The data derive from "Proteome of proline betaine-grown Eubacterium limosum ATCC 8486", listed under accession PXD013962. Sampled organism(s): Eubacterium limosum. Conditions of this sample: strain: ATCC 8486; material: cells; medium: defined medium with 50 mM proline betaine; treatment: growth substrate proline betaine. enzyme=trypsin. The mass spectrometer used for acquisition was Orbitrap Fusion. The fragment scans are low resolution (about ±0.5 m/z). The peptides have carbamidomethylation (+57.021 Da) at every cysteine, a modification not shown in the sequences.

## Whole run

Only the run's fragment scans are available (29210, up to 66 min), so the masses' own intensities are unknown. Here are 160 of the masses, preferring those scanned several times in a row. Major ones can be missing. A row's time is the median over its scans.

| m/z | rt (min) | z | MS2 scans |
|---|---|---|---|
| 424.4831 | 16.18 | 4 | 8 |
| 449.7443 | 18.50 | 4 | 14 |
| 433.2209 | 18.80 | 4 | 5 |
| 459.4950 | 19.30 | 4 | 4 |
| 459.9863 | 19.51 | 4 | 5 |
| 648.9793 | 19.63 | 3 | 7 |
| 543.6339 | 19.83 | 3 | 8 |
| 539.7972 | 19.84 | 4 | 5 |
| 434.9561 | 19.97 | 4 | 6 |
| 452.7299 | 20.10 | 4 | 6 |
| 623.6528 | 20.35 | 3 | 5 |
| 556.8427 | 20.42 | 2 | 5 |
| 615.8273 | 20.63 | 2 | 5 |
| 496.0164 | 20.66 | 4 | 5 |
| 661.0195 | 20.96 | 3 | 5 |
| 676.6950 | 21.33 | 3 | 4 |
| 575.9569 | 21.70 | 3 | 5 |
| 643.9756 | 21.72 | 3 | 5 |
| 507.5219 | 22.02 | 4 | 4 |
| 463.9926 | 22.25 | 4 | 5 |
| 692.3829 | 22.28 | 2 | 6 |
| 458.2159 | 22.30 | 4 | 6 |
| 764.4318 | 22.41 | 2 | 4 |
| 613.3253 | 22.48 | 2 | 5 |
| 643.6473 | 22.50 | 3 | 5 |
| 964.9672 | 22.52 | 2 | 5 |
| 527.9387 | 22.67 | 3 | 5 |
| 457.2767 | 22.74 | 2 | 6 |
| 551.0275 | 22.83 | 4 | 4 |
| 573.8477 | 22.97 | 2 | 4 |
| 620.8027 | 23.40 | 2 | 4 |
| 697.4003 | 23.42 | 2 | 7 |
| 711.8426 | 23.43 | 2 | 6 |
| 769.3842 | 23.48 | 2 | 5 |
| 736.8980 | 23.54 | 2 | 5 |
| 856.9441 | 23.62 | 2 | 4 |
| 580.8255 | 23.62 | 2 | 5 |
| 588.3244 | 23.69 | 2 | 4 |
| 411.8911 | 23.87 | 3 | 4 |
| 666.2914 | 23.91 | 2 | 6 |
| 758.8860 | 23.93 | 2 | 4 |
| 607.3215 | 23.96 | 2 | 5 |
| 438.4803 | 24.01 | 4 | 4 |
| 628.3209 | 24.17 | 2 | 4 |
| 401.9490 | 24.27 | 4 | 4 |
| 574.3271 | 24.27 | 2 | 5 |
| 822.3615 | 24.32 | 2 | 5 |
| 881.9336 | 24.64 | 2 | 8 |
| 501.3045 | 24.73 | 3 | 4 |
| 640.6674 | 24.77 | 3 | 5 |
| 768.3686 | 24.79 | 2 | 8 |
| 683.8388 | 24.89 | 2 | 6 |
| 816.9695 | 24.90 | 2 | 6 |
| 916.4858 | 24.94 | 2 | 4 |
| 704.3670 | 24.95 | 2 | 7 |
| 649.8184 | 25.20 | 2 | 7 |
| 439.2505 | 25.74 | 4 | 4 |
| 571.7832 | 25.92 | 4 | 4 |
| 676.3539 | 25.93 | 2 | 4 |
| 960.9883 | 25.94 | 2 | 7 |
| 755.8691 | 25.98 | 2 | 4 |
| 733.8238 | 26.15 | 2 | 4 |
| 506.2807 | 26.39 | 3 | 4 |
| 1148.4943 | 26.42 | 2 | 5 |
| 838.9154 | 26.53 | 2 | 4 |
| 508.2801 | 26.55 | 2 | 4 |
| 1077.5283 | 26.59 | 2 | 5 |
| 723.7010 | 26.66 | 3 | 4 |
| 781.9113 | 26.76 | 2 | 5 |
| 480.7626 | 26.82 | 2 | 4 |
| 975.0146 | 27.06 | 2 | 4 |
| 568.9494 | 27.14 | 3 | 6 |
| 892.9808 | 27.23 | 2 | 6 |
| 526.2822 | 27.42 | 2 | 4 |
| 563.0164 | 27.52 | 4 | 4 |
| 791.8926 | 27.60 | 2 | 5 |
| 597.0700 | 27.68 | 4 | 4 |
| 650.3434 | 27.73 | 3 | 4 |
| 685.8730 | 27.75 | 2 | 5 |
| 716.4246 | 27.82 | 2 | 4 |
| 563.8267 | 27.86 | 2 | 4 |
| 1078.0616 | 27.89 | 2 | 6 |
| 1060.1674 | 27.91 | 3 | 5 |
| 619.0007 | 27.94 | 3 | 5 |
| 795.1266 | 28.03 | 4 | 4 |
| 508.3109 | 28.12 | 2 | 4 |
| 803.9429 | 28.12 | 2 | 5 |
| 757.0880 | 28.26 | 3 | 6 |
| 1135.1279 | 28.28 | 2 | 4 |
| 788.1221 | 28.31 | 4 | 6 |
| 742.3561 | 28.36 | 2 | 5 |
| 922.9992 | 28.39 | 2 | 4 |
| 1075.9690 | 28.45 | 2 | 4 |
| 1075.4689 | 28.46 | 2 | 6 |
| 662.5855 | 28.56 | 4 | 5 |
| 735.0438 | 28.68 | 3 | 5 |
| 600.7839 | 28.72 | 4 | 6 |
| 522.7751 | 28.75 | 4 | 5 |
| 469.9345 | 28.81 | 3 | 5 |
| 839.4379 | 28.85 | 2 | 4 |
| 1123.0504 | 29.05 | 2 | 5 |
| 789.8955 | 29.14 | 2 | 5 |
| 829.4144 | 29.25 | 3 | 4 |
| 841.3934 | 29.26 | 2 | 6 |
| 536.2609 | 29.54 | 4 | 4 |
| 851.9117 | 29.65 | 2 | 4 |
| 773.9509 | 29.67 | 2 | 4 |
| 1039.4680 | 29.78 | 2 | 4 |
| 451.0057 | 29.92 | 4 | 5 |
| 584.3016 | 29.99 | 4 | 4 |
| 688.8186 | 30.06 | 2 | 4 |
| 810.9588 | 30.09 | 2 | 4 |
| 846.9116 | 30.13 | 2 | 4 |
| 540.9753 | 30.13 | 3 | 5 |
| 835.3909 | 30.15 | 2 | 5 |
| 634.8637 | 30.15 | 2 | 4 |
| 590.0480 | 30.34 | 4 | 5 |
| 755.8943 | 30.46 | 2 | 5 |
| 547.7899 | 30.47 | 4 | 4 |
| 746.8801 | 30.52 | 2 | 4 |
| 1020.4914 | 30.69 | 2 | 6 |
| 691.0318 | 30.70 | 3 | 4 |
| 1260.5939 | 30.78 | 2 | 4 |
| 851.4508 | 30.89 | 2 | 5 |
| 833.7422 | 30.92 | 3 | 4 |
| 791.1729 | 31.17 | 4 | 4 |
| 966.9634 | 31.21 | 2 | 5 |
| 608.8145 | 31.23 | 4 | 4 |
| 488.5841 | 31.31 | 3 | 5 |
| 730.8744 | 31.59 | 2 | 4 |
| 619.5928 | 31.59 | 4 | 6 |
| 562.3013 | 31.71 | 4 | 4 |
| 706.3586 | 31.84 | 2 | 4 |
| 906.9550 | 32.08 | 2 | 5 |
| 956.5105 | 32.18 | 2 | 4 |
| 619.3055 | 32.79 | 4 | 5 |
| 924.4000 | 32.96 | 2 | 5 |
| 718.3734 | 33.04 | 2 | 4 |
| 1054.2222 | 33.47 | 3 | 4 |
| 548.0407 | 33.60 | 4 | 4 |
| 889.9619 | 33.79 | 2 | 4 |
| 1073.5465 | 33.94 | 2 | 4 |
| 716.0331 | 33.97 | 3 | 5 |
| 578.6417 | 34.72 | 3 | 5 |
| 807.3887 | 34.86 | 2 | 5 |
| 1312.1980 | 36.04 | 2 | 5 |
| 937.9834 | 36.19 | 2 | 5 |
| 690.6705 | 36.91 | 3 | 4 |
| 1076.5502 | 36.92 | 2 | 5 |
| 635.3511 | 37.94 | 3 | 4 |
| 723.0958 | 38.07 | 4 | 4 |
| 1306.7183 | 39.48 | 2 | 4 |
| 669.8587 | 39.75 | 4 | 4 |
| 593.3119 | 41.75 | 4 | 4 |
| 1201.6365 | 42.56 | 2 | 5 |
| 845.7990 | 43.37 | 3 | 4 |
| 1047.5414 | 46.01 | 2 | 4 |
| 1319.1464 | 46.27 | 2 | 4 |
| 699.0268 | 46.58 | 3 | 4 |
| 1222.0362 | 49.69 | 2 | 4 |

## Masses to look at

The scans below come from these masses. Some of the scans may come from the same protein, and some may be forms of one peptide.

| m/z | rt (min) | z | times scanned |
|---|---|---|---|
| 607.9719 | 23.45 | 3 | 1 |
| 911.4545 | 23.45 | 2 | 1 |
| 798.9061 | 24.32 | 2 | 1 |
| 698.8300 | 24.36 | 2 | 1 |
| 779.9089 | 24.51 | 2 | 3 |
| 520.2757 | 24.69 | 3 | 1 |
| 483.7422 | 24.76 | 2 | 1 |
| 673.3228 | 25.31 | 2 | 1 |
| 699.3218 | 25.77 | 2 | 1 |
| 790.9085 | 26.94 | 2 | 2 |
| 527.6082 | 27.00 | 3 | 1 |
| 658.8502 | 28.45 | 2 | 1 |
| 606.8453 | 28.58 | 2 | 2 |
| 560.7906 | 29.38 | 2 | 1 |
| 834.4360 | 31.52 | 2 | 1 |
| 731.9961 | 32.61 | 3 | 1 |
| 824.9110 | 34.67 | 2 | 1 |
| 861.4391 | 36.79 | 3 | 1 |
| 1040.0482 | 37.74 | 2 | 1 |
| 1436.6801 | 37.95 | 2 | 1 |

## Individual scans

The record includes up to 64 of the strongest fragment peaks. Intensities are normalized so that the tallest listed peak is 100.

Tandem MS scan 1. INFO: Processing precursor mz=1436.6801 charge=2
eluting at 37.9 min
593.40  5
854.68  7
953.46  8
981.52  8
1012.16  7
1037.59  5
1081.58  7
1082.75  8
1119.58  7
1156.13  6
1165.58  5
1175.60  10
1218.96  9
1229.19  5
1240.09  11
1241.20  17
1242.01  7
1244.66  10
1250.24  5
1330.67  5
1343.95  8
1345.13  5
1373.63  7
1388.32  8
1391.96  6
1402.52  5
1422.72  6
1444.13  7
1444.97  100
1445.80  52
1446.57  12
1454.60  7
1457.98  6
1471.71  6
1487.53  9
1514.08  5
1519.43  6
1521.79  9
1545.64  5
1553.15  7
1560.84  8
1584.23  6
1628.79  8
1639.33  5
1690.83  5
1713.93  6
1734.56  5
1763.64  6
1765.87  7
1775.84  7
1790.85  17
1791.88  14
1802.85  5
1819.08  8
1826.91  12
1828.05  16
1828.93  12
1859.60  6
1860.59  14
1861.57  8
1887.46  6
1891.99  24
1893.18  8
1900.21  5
Possible sequences:
  ATEENIPIITTEMNAYQVCTFLGEK | 90%
From: AraC family transcriptional regulator (B2M23_11905, A0AAC9W3L9)
Fragment assignments: 1891.99 = y16 | 1790.85 = y15 | 1791.88 = b16 | 1244.66 = y10 | 1560.84 = y13 | 953.46 = y8 | 981.52 = b9 | 1628.79 = b15 | 1893.18 = y16 iso1 | 1082.75 = b10 | 1081.58 = y9 | 1165.58 = b11-H2O | 593.40 = y5

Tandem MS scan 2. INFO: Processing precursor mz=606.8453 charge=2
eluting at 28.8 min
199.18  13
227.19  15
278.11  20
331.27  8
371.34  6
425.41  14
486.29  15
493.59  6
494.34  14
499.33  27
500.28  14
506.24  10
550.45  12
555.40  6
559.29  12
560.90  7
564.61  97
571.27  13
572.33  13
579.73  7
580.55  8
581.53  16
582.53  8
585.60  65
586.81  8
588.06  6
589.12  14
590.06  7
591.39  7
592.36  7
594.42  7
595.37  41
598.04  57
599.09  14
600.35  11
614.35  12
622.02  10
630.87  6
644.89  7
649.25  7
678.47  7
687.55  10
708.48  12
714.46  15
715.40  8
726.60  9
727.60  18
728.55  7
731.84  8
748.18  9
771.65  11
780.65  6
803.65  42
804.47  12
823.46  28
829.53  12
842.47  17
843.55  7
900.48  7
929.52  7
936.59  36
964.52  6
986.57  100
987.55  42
Possible sequences:
  LLGSDIDPAALK | 99%
From: RNA methyltransferase (B2M23_06295, A0AAC9QT14)
Fragment assignments: 986.57 = y10 | 598.04 = precursor-H2O++ | 987.55 = y10 iso1 | 499.33 = y5 | 727.60 = y7 | 842.47 = y8 | 486.29 = b5 | 714.46 = b7 | 227.19 = b2 | 199.18 = a2 | 614.35 = y6 | 550.45 = y11++ | 715.40 = b7 iso1 | 331.27 = y3 | 728.55 = y7 iso1 | 843.55 = y8 iso1 | 929.52 = y9 | 371.34 = b4

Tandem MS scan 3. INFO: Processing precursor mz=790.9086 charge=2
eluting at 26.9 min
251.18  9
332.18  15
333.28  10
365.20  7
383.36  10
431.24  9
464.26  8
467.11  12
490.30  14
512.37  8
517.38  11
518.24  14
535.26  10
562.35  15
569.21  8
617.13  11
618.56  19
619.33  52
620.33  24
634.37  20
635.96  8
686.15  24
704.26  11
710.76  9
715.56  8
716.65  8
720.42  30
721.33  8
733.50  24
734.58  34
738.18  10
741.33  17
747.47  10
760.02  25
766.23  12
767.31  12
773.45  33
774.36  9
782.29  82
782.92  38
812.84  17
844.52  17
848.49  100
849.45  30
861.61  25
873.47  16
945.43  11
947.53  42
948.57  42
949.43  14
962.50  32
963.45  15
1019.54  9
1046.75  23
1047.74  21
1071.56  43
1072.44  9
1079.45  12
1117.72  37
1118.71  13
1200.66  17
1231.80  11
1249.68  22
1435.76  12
Possible sequences:
  SYNVAVVGATGMVGQK | 99%
From: Aspartate-semialdehyde dehydrogenase (asd, A0AAC9QUM8)
Fragment assignments: 848.49 = y9 | 782.29 = precursor-H2O++ | 619.33 = y6 | 947.53 = y10 | 1117.72 = y12 | 773.45 = b8-NH3 or y8-H2O | 962.50 = b10 | 720.42 = y7 | 849.45 = y9 iso1 | 861.61 = b9 | 733.50 = b7 | 620.33 = y6 iso1 | 1046.75 = y11 | 1249.68 = b13 | 634.37 = b6 | 844.52 = b9-NH3 | 332.18 = y3 | 562.35 = y5 | 963.45 = b10 iso1 | 518.24 = b5-NH3 | 1118.71 = y12 iso1 | 517.38 = b5-H2O | 945.43 = b10-NH3 | 535.26 = b5 | 747.47 = y15++ | 1019.54 = b11 | 431.24 = y4 | 251.18 = b2 | 464.26 = b4 | 715.56 = b7-H2O | 721.33 = y7 iso1 | 365.20 = b3

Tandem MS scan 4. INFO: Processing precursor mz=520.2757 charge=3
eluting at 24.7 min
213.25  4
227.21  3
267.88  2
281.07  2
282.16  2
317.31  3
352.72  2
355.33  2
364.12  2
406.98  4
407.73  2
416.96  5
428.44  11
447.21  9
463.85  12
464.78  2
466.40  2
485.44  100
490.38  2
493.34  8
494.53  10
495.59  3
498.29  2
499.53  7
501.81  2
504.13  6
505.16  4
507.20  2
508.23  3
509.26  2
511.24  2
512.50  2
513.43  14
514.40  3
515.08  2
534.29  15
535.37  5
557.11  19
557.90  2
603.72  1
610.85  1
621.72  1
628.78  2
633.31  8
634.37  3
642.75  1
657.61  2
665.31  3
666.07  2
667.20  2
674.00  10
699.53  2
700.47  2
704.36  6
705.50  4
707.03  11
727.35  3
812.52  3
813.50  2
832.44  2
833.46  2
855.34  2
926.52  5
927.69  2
Possible sequences:
  IVYSTYQAVSGSGVK | 99%
From: Aspartate-semialdehyde dehydrogenase (asd, A0AAC9QUM8)
Fragment assignments: 557.11 = b10++ | 534.29 = y6 | 513.43 = b9++ | 463.85 = b8++ | 707.03 = b14++ | 428.44 = b7++ | 674.00 = y13++ | 447.21 = y5 | 633.31 = y7 | 704.36 = y8 | 926.52 = b8 | 535.37 = y6 iso1 | 416.96 = y9++ | 213.25 = b2 | 727.35 = b6 | 634.37 = y7 iso1 | 317.31 = y7++ | 498.29 = y10++ | 352.72 = y8++ | 628.78 = b12++ | 927.69 = b8 iso1 | 832.44 = y9

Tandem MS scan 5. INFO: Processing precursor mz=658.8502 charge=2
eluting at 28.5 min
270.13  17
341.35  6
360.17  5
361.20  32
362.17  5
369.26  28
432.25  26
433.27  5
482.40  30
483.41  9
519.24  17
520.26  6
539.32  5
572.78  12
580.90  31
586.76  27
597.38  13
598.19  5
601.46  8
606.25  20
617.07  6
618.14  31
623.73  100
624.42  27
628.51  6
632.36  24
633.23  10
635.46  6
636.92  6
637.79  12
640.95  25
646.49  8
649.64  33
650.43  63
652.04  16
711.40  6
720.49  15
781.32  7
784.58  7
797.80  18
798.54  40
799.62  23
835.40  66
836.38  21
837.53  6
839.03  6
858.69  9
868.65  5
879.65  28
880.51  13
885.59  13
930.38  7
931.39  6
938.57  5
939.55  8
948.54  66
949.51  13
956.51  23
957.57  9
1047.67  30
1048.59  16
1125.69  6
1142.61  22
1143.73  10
Possible sequences:
  GVIVIDNSSAWR | 99%
From: Aspartate-semialdehyde dehydrogenase (asd, A0AAC9QUM8)
Fragment assignments: 948.54 = y8 | 835.40 = y7 | 798.54 = b8 | 649.64 = precursor-H2O++ | 361.20 = y2 | 580.90 = y10++ | 482.40 = b5 | 1047.67 = y9 | 369.26 = b4 | 432.25 = y3 | 799.62 = b8 iso1 | 956.51 = b10 | 1142.61 = b11 | 836.38 = y7 iso1 | 606.25 = y5 | 270.13 = b3 | 519.24 = y4 | 1048.59 = y9 iso1 | 720.49 = y6 | 597.38 = b6 | 949.51 = y8 iso1 | 885.59 = b9 | 1143.73 = b11 iso1 | 483.41 = b5 iso1 | 957.57 = b10 iso1 | 939.55 = b10-NH3 | 930.38 = y8-H2O | 520.26 = y4 iso1 | 711.40 = b7 | 1125.69 = b11-NH3 | 341.35 = a4 | 938.57 = b10-H2O | 433.27 = y3 iso1 | 362.17 = y2 iso1 | 598.19 = b6 iso1

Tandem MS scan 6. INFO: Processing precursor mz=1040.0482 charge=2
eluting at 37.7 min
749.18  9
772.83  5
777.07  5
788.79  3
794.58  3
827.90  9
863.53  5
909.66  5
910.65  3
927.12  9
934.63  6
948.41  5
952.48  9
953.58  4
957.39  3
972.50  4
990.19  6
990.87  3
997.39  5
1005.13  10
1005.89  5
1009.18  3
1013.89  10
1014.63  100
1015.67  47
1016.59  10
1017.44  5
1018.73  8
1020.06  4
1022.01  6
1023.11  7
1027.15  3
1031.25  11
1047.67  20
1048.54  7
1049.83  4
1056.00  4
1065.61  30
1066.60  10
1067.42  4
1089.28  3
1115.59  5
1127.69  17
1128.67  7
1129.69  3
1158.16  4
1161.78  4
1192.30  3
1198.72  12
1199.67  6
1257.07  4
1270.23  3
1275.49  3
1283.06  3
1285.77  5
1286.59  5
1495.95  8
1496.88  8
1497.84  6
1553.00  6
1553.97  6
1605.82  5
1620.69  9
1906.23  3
Possible sequences:
  VYYTGPLSAIPESNLWLR | 99%
From: RNA methyltransferase (B2M23_06295, A0AAC9QT14)
Fragment assignments: 1014.63 = y8 | 1015.67 = y8 iso1 | 1065.61 = b10 | 1047.67 = b10-H2O | 1127.69 = y9 | 1198.72 = y10 | 1031.25 = precursor-H2O++ | 1066.60 = b10 iso1 | 952.48 = b9 | 827.90 = y15++ | 1495.95 = y13 | 1496.88 = y13 iso1 | 1048.54 = b10-H2O iso1 | 1128.67 = y9 iso1 | 1553.00 = y14 | 1553.97 = y14 iso1 | 1199.67 = y10 iso1 | 934.63 = b9-H2O | 777.07 = y14++ | 1285.77 = y11 | 1605.82 = b15 | 863.53 = b8-H2O | 1286.59 = y11 iso1 | 953.58 = b9 iso1 | 794.58 = b7

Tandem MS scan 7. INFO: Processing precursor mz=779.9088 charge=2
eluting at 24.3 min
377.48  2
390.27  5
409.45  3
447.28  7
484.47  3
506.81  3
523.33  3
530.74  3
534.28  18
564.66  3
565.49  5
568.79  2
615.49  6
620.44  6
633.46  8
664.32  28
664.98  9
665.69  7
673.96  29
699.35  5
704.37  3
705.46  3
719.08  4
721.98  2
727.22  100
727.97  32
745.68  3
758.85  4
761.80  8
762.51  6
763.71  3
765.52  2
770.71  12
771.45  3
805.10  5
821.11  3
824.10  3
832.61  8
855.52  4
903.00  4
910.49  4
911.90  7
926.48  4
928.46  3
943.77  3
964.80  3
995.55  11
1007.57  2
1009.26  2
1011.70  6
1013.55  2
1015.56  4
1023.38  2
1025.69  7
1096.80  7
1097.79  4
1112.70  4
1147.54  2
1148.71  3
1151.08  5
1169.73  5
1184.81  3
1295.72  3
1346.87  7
Same neutral mass as scan 4, in a different charge state and at about the same time. Shared peaks include scan 4's b6, b8, y5, y6, y7, y8, y9 and y13++.
Possible sequences:
  IVYSTYQAVSGSGVK | 99%
From: Aspartate-semialdehyde dehydrogenase (asd, A0AAC9QUM8)
Fragment assignments: 727.22 = b6 | 673.96 = y13++ | 534.28 = y6 | 770.71 = precursor-H2O++ | 995.55 = y10 | 664.98 = y13-H2O++ | 832.61 = y9 | 633.46 = y7 | 1346.87 = y13 | 447.28 = y5 | 1025.69 = b9 | 1096.80 = y11 | 615.49 = y7-H2O | 1169.73 = b11 | 390.27 = y4 | 855.52 = b7 | 1097.79 = y11 iso1 | 926.48 = b8 | 1112.70 = b10 | 1295.72 = b13-H2O | 704.37 = y8 | 1007.57 = b9-H2O

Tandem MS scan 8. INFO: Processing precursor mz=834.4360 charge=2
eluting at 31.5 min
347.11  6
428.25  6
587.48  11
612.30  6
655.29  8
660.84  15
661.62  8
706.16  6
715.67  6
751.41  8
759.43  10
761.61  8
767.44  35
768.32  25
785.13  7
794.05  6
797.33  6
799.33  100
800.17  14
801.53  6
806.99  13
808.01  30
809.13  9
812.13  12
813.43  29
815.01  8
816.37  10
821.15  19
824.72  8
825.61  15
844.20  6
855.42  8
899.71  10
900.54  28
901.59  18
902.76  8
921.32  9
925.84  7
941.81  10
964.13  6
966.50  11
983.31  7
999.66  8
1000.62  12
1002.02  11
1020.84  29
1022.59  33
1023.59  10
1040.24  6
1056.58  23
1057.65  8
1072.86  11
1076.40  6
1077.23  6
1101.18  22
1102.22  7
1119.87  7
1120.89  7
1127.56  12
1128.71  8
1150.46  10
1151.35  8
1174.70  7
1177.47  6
Possible sequences:
  INAELAGVSGYVAFEK | 90%
From: RNA methyltransferase (B2M23_06295, A0AAC9QT14)
Fragment assignments: 813.43 = y7 | 900.54 = y8 | 1056.58 = y10 | 901.59 = y8 iso1 | 825.61 = precursor-H2O++ | 1127.56 = y11 | 999.66 = y9 | 1128.71 = y11 iso1 | 751.41 = b8-NH3 | 1057.65 = y10 iso1 | 855.42 = b9 | 1174.70 = b12 | 428.25 = b4 | 612.30 = b6

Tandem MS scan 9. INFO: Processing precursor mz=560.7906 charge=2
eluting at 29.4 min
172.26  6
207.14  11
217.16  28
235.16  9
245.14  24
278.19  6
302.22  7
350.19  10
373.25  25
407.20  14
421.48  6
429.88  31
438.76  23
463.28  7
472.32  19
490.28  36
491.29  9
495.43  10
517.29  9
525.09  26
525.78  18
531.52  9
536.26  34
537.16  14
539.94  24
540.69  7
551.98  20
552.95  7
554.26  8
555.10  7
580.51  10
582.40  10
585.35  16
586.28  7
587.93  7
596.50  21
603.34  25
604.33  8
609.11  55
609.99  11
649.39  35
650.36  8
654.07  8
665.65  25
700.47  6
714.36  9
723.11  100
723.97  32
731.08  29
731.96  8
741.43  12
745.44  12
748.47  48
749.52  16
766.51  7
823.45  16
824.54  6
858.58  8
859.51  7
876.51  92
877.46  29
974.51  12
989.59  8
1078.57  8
Possible sequences:
  MLQVLEEMK | 99%
From: Aspartate-semialdehyde dehydrogenase (asd, A0AAC9QUM8)
Fragment assignments: 876.51 = y7 | 748.47 = y6 | 649.39 = y5 | 536.26 = y4 | 429.88 = y7-H2O++ | 877.46 = y7 iso1 | 217.16 = a2 | 373.25 = b3 | 245.14 = b2 | 438.76 = y7++ | 551.98 = precursor-H2O++ | 472.32 = b4 | 749.52 = y6 iso1 | 585.35 = b5 | 407.20 = y3 | 537.16 = y4 iso1 | 974.51 = b8 | 495.43 = y8++ | 714.36 = b6 | 989.59 = y8 | 650.36 = y5 iso1 | 858.58 = y7-H2O | 586.28 = b5 iso1 | 278.19 = y2

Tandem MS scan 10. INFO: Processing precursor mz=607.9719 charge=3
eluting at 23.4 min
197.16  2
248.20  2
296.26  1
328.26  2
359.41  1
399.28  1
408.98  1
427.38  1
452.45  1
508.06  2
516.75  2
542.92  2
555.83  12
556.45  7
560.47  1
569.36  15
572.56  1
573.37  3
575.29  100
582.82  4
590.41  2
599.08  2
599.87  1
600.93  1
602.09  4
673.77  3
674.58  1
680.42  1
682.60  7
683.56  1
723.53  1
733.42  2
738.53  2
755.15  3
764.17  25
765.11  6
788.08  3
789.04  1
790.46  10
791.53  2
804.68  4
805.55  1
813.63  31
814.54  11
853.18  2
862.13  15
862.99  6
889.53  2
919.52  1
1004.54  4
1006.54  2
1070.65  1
Possible sequences:
  VPVYYGHSESINVETK | 99%
From: Aspartate-semialdehyde dehydrogenase (asd, A0AAC9QUM8)
Fragment assignments: 575.29 = y15+++ | 813.63 = y14++ | 764.17 = y13++ | 862.13 = y15++ | 569.36 = y15-H2O+++ or y15-NH3+++ | 790.46 = y7 | 682.60 = y12++ | 602.09 = precursor-H2O+++ | 788.08 = b14++ | 573.37 = y5-NH3 | 590.41 = y5 | 248.20 = y2 | 197.16 = b2 | 853.18 = y15-H2O++ | 791.53 = y7 iso1

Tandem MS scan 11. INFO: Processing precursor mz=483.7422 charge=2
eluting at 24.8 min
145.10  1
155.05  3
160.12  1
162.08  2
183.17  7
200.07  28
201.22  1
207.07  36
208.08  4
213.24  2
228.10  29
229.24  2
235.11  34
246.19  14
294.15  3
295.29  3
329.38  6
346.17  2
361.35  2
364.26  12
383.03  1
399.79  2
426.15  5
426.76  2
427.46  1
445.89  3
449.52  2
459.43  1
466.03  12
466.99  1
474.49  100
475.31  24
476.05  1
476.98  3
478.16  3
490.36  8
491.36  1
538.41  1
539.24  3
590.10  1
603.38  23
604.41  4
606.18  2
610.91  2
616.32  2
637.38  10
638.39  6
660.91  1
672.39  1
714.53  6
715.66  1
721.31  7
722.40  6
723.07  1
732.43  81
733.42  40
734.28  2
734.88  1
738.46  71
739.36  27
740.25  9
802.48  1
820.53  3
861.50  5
Possible sequences:
  SFEIEDVK | 99%
From: Aspartate-semialdehyde dehydrogenase (asd, A0AAC9QUM8)
Fragment assignments: 474.49 = precursor-H2O++ | 732.43 = y6 | 733.42 = y6 iso1 | 207.07 = a2 | 235.11 = b2 | 228.10 = y2-H2O | 603.38 = y5 | 246.19 = y2 | 364.26 = b3 | 490.36 = y4 | 721.31 = b6 | 714.53 = y6-H2O | 861.50 = y7-H2O | 604.41 = y5 iso1 | 820.53 = b7 | 606.18 = b5 | 346.17 = b3-H2O | 715.66 = y6-H2O iso1 | 491.36 = y4 iso1

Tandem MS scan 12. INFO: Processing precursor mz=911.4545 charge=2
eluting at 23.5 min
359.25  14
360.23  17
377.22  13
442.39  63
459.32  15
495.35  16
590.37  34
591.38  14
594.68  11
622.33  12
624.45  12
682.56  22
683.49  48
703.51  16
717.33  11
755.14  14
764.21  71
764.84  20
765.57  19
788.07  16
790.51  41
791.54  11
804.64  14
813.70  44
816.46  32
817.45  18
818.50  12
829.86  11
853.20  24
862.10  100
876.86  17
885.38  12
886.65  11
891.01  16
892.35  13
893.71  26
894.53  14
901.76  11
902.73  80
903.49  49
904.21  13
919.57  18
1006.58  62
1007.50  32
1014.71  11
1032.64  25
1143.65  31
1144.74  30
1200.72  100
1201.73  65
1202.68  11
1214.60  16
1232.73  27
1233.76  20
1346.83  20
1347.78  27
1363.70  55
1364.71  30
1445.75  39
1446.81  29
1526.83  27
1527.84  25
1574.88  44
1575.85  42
Same neutral mass as scan 10, in a different charge state and at about the same time. Shared peaks include that scan's b14++, y5, y7, y12++, y13++, y14++ and y15++.
Possible sequences:
  VPVYYGHSESINVETK | 99%
From: Aspartate-semialdehyde dehydrogenase (asd, A0AAC9QUM8)
Fragment assignments: 862.10 = y15++ | 1200.72 = y11 | 902.73 = precursor-H2O++ | 764.21 = y13++ | 1201.73 = y11 iso1 | 1006.58 = y9 | 1363.70 = y12 | 1574.88 = b14 | 813.70 = y14++ | 1575.85 = b14 iso1 | 790.51 = y7 | 1445.75 = b13 | 590.37 = y5 | 816.46 = b7 | 1007.50 = y9 iso1 | 1143.65 = y10 | 1364.71 = y12 iso1 | 1446.81 = b13 iso1 | 1232.73 = b11 | 1526.83 = y13 | 1032.64 = b9 | 1527.84 = y13 iso1 | 682.56 = y12++ | 1233.76 = b11 iso1 | 919.57 = y8 | 817.45 = b7 iso1 | 360.23 = y3-NH3 | 788.07 = b14++ | 703.51 = y6 | 1214.60 = b11-H2O | 459.32 = b4 | 359.25 = y3-H2O | 804.64 = y14-H2O++ | 591.38 = y5 iso1 | 377.22 = y3 | 622.33 = b5 | 791.54 = y7 iso1

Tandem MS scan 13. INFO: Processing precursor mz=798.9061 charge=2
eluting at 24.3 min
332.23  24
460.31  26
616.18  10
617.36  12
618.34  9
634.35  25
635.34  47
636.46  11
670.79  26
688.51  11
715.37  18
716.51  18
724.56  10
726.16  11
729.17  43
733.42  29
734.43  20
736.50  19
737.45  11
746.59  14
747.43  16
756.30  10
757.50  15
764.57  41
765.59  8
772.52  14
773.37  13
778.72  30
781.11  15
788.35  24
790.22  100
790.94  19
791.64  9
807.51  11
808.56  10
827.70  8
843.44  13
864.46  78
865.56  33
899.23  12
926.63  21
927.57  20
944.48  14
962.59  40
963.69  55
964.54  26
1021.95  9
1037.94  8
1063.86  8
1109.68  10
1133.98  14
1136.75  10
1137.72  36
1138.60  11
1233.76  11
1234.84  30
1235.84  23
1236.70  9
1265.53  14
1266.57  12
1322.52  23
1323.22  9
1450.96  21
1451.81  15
Relative to scan 3, this peptide measures about 16.00 Da heavier. Shared peaks include scan 3's b6, b7, b10 and y3. Shifted by that mass: that scan's b13 to 1265.53, y6 to 635.34, y7 to 736.50, y9 to 864.46, y10 to 963.69.
Possible sequences:
  SYNVAVVGATGM(ox)VGQK | 99%
From: Aspartate-semialdehyde dehydrogenase (asd, A0AAC9QUM8)
Fragment assignments: 790.22 = precursor-H2O++ | 864.46 = y9 | 963.69 = y10 | 635.34 = y6 | 962.59 = b10 | 865.56 = y9 iso1 | 733.42 = b7 | 964.54 = y10 iso1 | 634.35 = b6 | 332.23 = y3 | 1322.52 = b14 | 736.50 = y7 | 715.37 = b7-H2O | 944.48 = b10-H2O | 1265.53 = b13 | 772.52 = b8-H2O | 843.44 = b9-H2O | 1266.57 = b13 iso1 | 617.36 = b6-NH3 or y6-H2O | 636.46 = y6 iso1 | 737.45 = y7 iso1 | 807.51 = y8

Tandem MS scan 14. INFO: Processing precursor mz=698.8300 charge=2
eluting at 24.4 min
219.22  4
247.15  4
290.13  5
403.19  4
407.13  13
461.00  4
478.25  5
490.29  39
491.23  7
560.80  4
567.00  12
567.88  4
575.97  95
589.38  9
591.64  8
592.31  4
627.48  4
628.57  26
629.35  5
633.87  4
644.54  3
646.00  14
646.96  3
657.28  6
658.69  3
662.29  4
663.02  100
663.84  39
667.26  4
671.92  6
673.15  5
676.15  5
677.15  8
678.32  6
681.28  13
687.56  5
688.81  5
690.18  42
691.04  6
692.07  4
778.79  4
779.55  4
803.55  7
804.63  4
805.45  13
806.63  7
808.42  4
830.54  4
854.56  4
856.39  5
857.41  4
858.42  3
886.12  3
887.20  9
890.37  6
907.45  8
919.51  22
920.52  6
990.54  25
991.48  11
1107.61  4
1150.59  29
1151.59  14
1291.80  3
Possible sequences:
  FVCANDTVSLDR | 99%
From: AraC family transcriptional regulator (B2M23_11905, A0AAC9W3L9)
Fragment assignments: 575.97 = y10++ | 690.18 = precursor-H2O++ | 490.29 = y4 | 1150.59 = y10 | 990.54 = y9 | 919.51 = y8 | 1151.59 = y10 iso1 | 407.13 = b3 | 805.45 = y7 | 567.00 = y10-H2O++ | 991.48 = y9 iso1 | 589.38 = y5 | 907.45 = b8 | 806.63 = y7 iso1 | 491.23 = y4 iso1 | 920.52 = y8 iso1 | 890.37 = b8-NH3 | 478.25 = b4 | 290.13 = y2 | 219.22 = a2 | 1107.61 = b10 | 808.42 = b7 | 247.15 = b2 | 592.31 = b5

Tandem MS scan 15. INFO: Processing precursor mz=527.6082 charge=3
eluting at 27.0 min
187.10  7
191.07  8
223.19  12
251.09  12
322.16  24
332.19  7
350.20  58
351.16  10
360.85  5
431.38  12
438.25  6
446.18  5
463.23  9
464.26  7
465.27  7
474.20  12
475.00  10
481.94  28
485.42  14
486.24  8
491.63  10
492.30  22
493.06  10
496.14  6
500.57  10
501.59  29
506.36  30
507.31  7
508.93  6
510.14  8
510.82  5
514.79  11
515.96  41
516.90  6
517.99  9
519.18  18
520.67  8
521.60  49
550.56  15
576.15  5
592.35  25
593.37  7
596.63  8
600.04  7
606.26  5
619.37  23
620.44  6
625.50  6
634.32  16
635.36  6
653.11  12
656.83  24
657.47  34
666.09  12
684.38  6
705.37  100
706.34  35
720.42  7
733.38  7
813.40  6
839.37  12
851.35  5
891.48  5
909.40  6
The same neutral mass as scan 3, at another charge and at about the same time. Recurring here: that scan's b2, b6, b7, y3, y6 and y7.
Possible sequences:
  SYNVAVVGATGMVGQK | 99%
From: Aspartate-semialdehyde dehydrogenase (asd, A0AAC9QUM8)
Fragment assignments: 705.37 = a7 | 521.60 = precursor-H2O+++ | 481.94 = b10++ | 619.37 = y6 | 634.32 = b6 | 431.38 = y4 or b9++ | 666.09 = y14++ | 223.19 = a2 | 251.09 = b2 | 474.20 = y10++ | 720.42 = y7 | 332.19 = y3 | 733.38 = b7 | 635.36 = b6 iso1 | 625.50 = b13++ | 620.44 = y6 iso1 | 446.18 = b4-H2O | 360.85 = y7++

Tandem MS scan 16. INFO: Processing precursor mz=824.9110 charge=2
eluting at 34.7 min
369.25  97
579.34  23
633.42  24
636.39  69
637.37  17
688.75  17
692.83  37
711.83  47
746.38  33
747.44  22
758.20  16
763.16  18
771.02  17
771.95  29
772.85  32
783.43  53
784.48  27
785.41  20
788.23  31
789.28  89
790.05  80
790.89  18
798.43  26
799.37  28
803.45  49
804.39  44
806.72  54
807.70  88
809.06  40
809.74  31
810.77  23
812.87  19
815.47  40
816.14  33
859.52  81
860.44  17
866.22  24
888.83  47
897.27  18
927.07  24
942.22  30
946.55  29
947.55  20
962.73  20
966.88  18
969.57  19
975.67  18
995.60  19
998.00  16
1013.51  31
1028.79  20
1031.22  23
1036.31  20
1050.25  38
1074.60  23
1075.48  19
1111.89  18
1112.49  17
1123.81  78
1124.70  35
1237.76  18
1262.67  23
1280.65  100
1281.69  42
Possible sequences:
  TYFYQYFGPLPPR | 99%
From: RNA methyltransferase (B2M23_06295, A0AAC9QT14)
Fragment assignments: 1280.65 = b10 | 369.25 = y3 | 636.39 = y6 | 783.43 = y7 | 1281.69 = b10 iso1 | 692.83 = y11++ | 816.14 = precursor-H2O++ | 1013.51 = b7 | 946.55 = y8 | 784.48 = y7 iso1 | 1262.67 = b10-H2O | 1074.60 = y9 | 579.34 = y5 | 947.55 = y8 iso1 | 1075.48 = y9 iso1 | 1237.76 = y10 | 637.37 = y6 iso1

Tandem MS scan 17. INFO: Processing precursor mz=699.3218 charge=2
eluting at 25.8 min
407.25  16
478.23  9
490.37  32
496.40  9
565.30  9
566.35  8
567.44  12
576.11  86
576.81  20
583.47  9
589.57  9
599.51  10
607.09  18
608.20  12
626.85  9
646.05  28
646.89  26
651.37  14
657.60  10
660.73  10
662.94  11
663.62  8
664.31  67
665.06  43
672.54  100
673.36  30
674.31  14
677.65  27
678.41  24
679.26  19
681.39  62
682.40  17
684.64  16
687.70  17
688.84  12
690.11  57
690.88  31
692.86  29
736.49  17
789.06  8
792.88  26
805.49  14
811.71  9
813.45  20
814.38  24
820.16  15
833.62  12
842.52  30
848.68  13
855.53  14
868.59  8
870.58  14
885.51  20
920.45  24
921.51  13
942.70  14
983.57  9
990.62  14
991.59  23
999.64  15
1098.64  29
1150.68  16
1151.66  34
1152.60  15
Relative to scan 14, this peptide measures about 0.98 Da heavier. Recurring here: scan 14's b3, b4, y4, y5 and y7.
Possible sequences:
  FVCAN(deam)DTVSLDR | 98%
From: AraC family transcriptional regulator (B2M23_11905, A0AAC9W3L9)
Fragment assignments: 1151.66 = y10 | 490.37 = y4 | 920.45 = y8 | 991.59 = y9 | 407.25 = b3 | 1152.60 = y10 iso1 | 805.49 = y7 | 921.51 = y8 iso1 | 478.23 = b4 | 565.30 = a5 | 496.40 = y9++ | 589.57 = y5

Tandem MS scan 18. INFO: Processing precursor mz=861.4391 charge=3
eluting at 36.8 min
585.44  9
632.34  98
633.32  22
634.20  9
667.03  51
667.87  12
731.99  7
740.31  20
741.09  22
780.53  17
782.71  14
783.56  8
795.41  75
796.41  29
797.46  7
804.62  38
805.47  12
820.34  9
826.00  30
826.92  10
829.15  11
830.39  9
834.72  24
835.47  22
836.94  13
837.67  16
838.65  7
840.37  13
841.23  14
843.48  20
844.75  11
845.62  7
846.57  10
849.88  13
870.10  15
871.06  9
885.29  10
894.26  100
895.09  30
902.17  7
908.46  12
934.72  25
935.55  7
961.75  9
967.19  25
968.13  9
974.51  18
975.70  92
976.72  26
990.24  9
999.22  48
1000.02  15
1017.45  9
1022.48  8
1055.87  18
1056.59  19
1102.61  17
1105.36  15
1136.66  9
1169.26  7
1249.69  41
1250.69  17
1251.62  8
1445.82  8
Possible sequences:
  MLQVLEEMKFPVNNLYPMASAR with an M+1 precursor | 99%
From: Aspartate-semialdehyde dehydrogenase (asd, A0AAC9QUM8)
Fragment assignments: 894.26 = b15++ | 632.34 = y6 | 975.70 = b16++ | 795.41 = y7 | 667.03 = y12++ | 999.22 = y17++ | 1249.69 = b10 | 804.62 = y14++ | 796.41 = y7 iso1 | 934.72 = y16++ | 633.32 = y6 iso1 | 843.48 = b7 | 974.51 = b8 | 1055.87 = y18++ | 1250.69 = b10 iso1 | 1102.61 = b9 | 780.53 = b13++ | 837.67 = b14++ | 870.10 = y15++ | 1105.36 = y19++ | 908.46 = y8 | 585.44 = b5 | 1136.66 = y10 | 1022.48 = y9 | 1445.82 = b12 | 1169.26 = y20++

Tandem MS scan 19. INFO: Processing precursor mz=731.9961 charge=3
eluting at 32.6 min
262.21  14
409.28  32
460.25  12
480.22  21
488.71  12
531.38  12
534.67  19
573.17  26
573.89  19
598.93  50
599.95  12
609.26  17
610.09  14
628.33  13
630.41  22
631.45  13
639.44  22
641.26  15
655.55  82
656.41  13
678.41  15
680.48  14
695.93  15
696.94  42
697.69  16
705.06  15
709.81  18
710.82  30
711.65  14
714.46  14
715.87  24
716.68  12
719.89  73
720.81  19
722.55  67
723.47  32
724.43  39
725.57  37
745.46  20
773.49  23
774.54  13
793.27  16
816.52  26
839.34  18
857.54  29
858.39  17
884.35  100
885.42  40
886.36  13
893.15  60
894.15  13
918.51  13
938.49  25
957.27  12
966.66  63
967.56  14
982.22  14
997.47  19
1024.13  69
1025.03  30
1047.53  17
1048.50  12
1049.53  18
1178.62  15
Possible sequences:
  FGDKEYVVEELCDEAFDK with an M+1 precursor | 99%
From: Aspartate-semialdehyde dehydrogenase (asd, A0AAC9QUM8)
Fragment assignments: 884.35 = y7 | 655.55 = b11++ | 1024.13 = b17++ | 966.66 = b16++ | 893.15 = b15++ | 598.93 = b10++ | 885.42 = y7 iso1 | 724.43 = y6 | 409.28 = y3 | 857.54 = b14++ | 938.49 = b8 | 480.22 = y4 | 997.47 = y8 | 839.34 = b7 | 1049.53 = b9-H2O | 609.26 = y5 | 262.21 = y2 | 628.33 = y10++

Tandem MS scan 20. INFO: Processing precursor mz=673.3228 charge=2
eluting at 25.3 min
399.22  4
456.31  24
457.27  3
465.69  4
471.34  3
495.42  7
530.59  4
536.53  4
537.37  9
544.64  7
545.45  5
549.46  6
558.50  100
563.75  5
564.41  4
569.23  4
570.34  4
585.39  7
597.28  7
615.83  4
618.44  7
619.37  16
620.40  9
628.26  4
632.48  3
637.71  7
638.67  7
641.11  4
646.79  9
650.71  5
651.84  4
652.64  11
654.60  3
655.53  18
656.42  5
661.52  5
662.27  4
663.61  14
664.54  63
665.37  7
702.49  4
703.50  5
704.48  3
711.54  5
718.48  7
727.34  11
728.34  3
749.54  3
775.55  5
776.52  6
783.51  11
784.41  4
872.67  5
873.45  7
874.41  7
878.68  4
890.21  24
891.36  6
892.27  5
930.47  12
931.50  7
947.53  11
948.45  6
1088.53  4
Possible sequences:
  DDPANN(deam)VYPLAR | 65%
  DDPAN(deam)NVYPLAR | 30%
From: Aspartate-semialdehyde dehydrogenase (asd, A0AAC9QUM8)
Fragment assignments, assuming the first: 558.50 = y10++ | 664.54 = precursor-H2O++ | 456.31 = y4 | 619.37 = y5 | 930.47 = y8-NH3 | 727.34 = b7 | 947.53 = y8 | 873.45 = b8-NH3 | 718.48 = y6 | 931.50 = y8-NH3 iso1 | 948.45 = y8 iso1 | 628.26 = b6 | 399.22 = b4 | 457.27 = y4 iso1 | 728.34 = b7 iso1

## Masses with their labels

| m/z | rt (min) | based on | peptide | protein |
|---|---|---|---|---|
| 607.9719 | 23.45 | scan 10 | VPVYYGHSESINVETK | asd |
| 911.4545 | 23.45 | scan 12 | VPVYYGHSESINVETK | asd |
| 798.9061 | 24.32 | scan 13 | SYNVAVVGATGM(ox)VGQK | asd |
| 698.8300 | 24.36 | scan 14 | FVCANDTVSLDR | AraC family transcriptional regulator (A0AAC9W3L9) |
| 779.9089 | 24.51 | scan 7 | IVYSTYQAVSGSGVK | asd |
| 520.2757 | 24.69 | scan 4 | IVYSTYQAVSGSGVK | asd |
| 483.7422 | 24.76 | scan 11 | SFEIEDVK | asd |
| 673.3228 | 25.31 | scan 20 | DDPANN(deam)VYPLAR (site uncertain) | asd |
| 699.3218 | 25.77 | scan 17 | FVCAN(deam)DTVSLDR | AraC family transcriptional regulator (A0AAC9W3L9) |
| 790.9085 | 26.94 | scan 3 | SYNVAVVGATGMVGQK | asd |
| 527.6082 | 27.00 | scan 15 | SYNVAVVGATGMVGQK | asd |
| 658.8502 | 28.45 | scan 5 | GVIVIDNSSAWR | asd |
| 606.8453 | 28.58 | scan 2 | LLGSDIDPAALK | RNA methyltransferase (A0AAC9QT14) |
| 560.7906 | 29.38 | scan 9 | MLQVLEEMK | asd |
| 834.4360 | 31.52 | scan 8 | INAELAGVSGYVAFEK | RNA methyltransferase (A0AAC9QT14) |
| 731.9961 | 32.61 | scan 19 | FGDKEYVVEELCDEAFDK with an M+1 precursor | asd |
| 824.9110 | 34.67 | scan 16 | TYFYQYFGPLPPR | RNA methyltransferase (A0AAC9QT14) |
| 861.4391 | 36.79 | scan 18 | MLQVLEEMKFPVNNLYPMASAR with an M+1 precursor | asd |
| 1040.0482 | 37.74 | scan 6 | VYYTGPLSAIPESNLWLR | RNA methyltransferase (A0AAC9QT14) |
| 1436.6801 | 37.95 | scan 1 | ATEENIPIITTEMNAYQVCTFLGEK | AraC family transcriptional regulator (A0AAC9W3L9) |

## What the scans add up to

- Scans 1, 14 and 17: 2 peptides of AraC family transcriptional regulator (B2M23_11905, A0AAC9W3L9). These scans cover residues 12-23 and 84-108 of its 110 residues.
- Scans 2, 6, 8 and 16: 4 peptides of RNA methyltransferase (B2M23_06295, A0AAC9QT14). These scans cover residues 38-55, 256-267, 271-286 and 366-378 of its 388 residues.
- Scans 3, 4, 5, 7, 9, 10, 11, 12, 13, 15, 18, 19 and 20: 9 peptides of Aspartate-semialdehyde dehydrogenase (asd, A0AAC9QUM8). These scans cover residues 3-40, 48-65, 90-101, 151-165, 231-246, 248-255 and 268-279 of its 332 residues.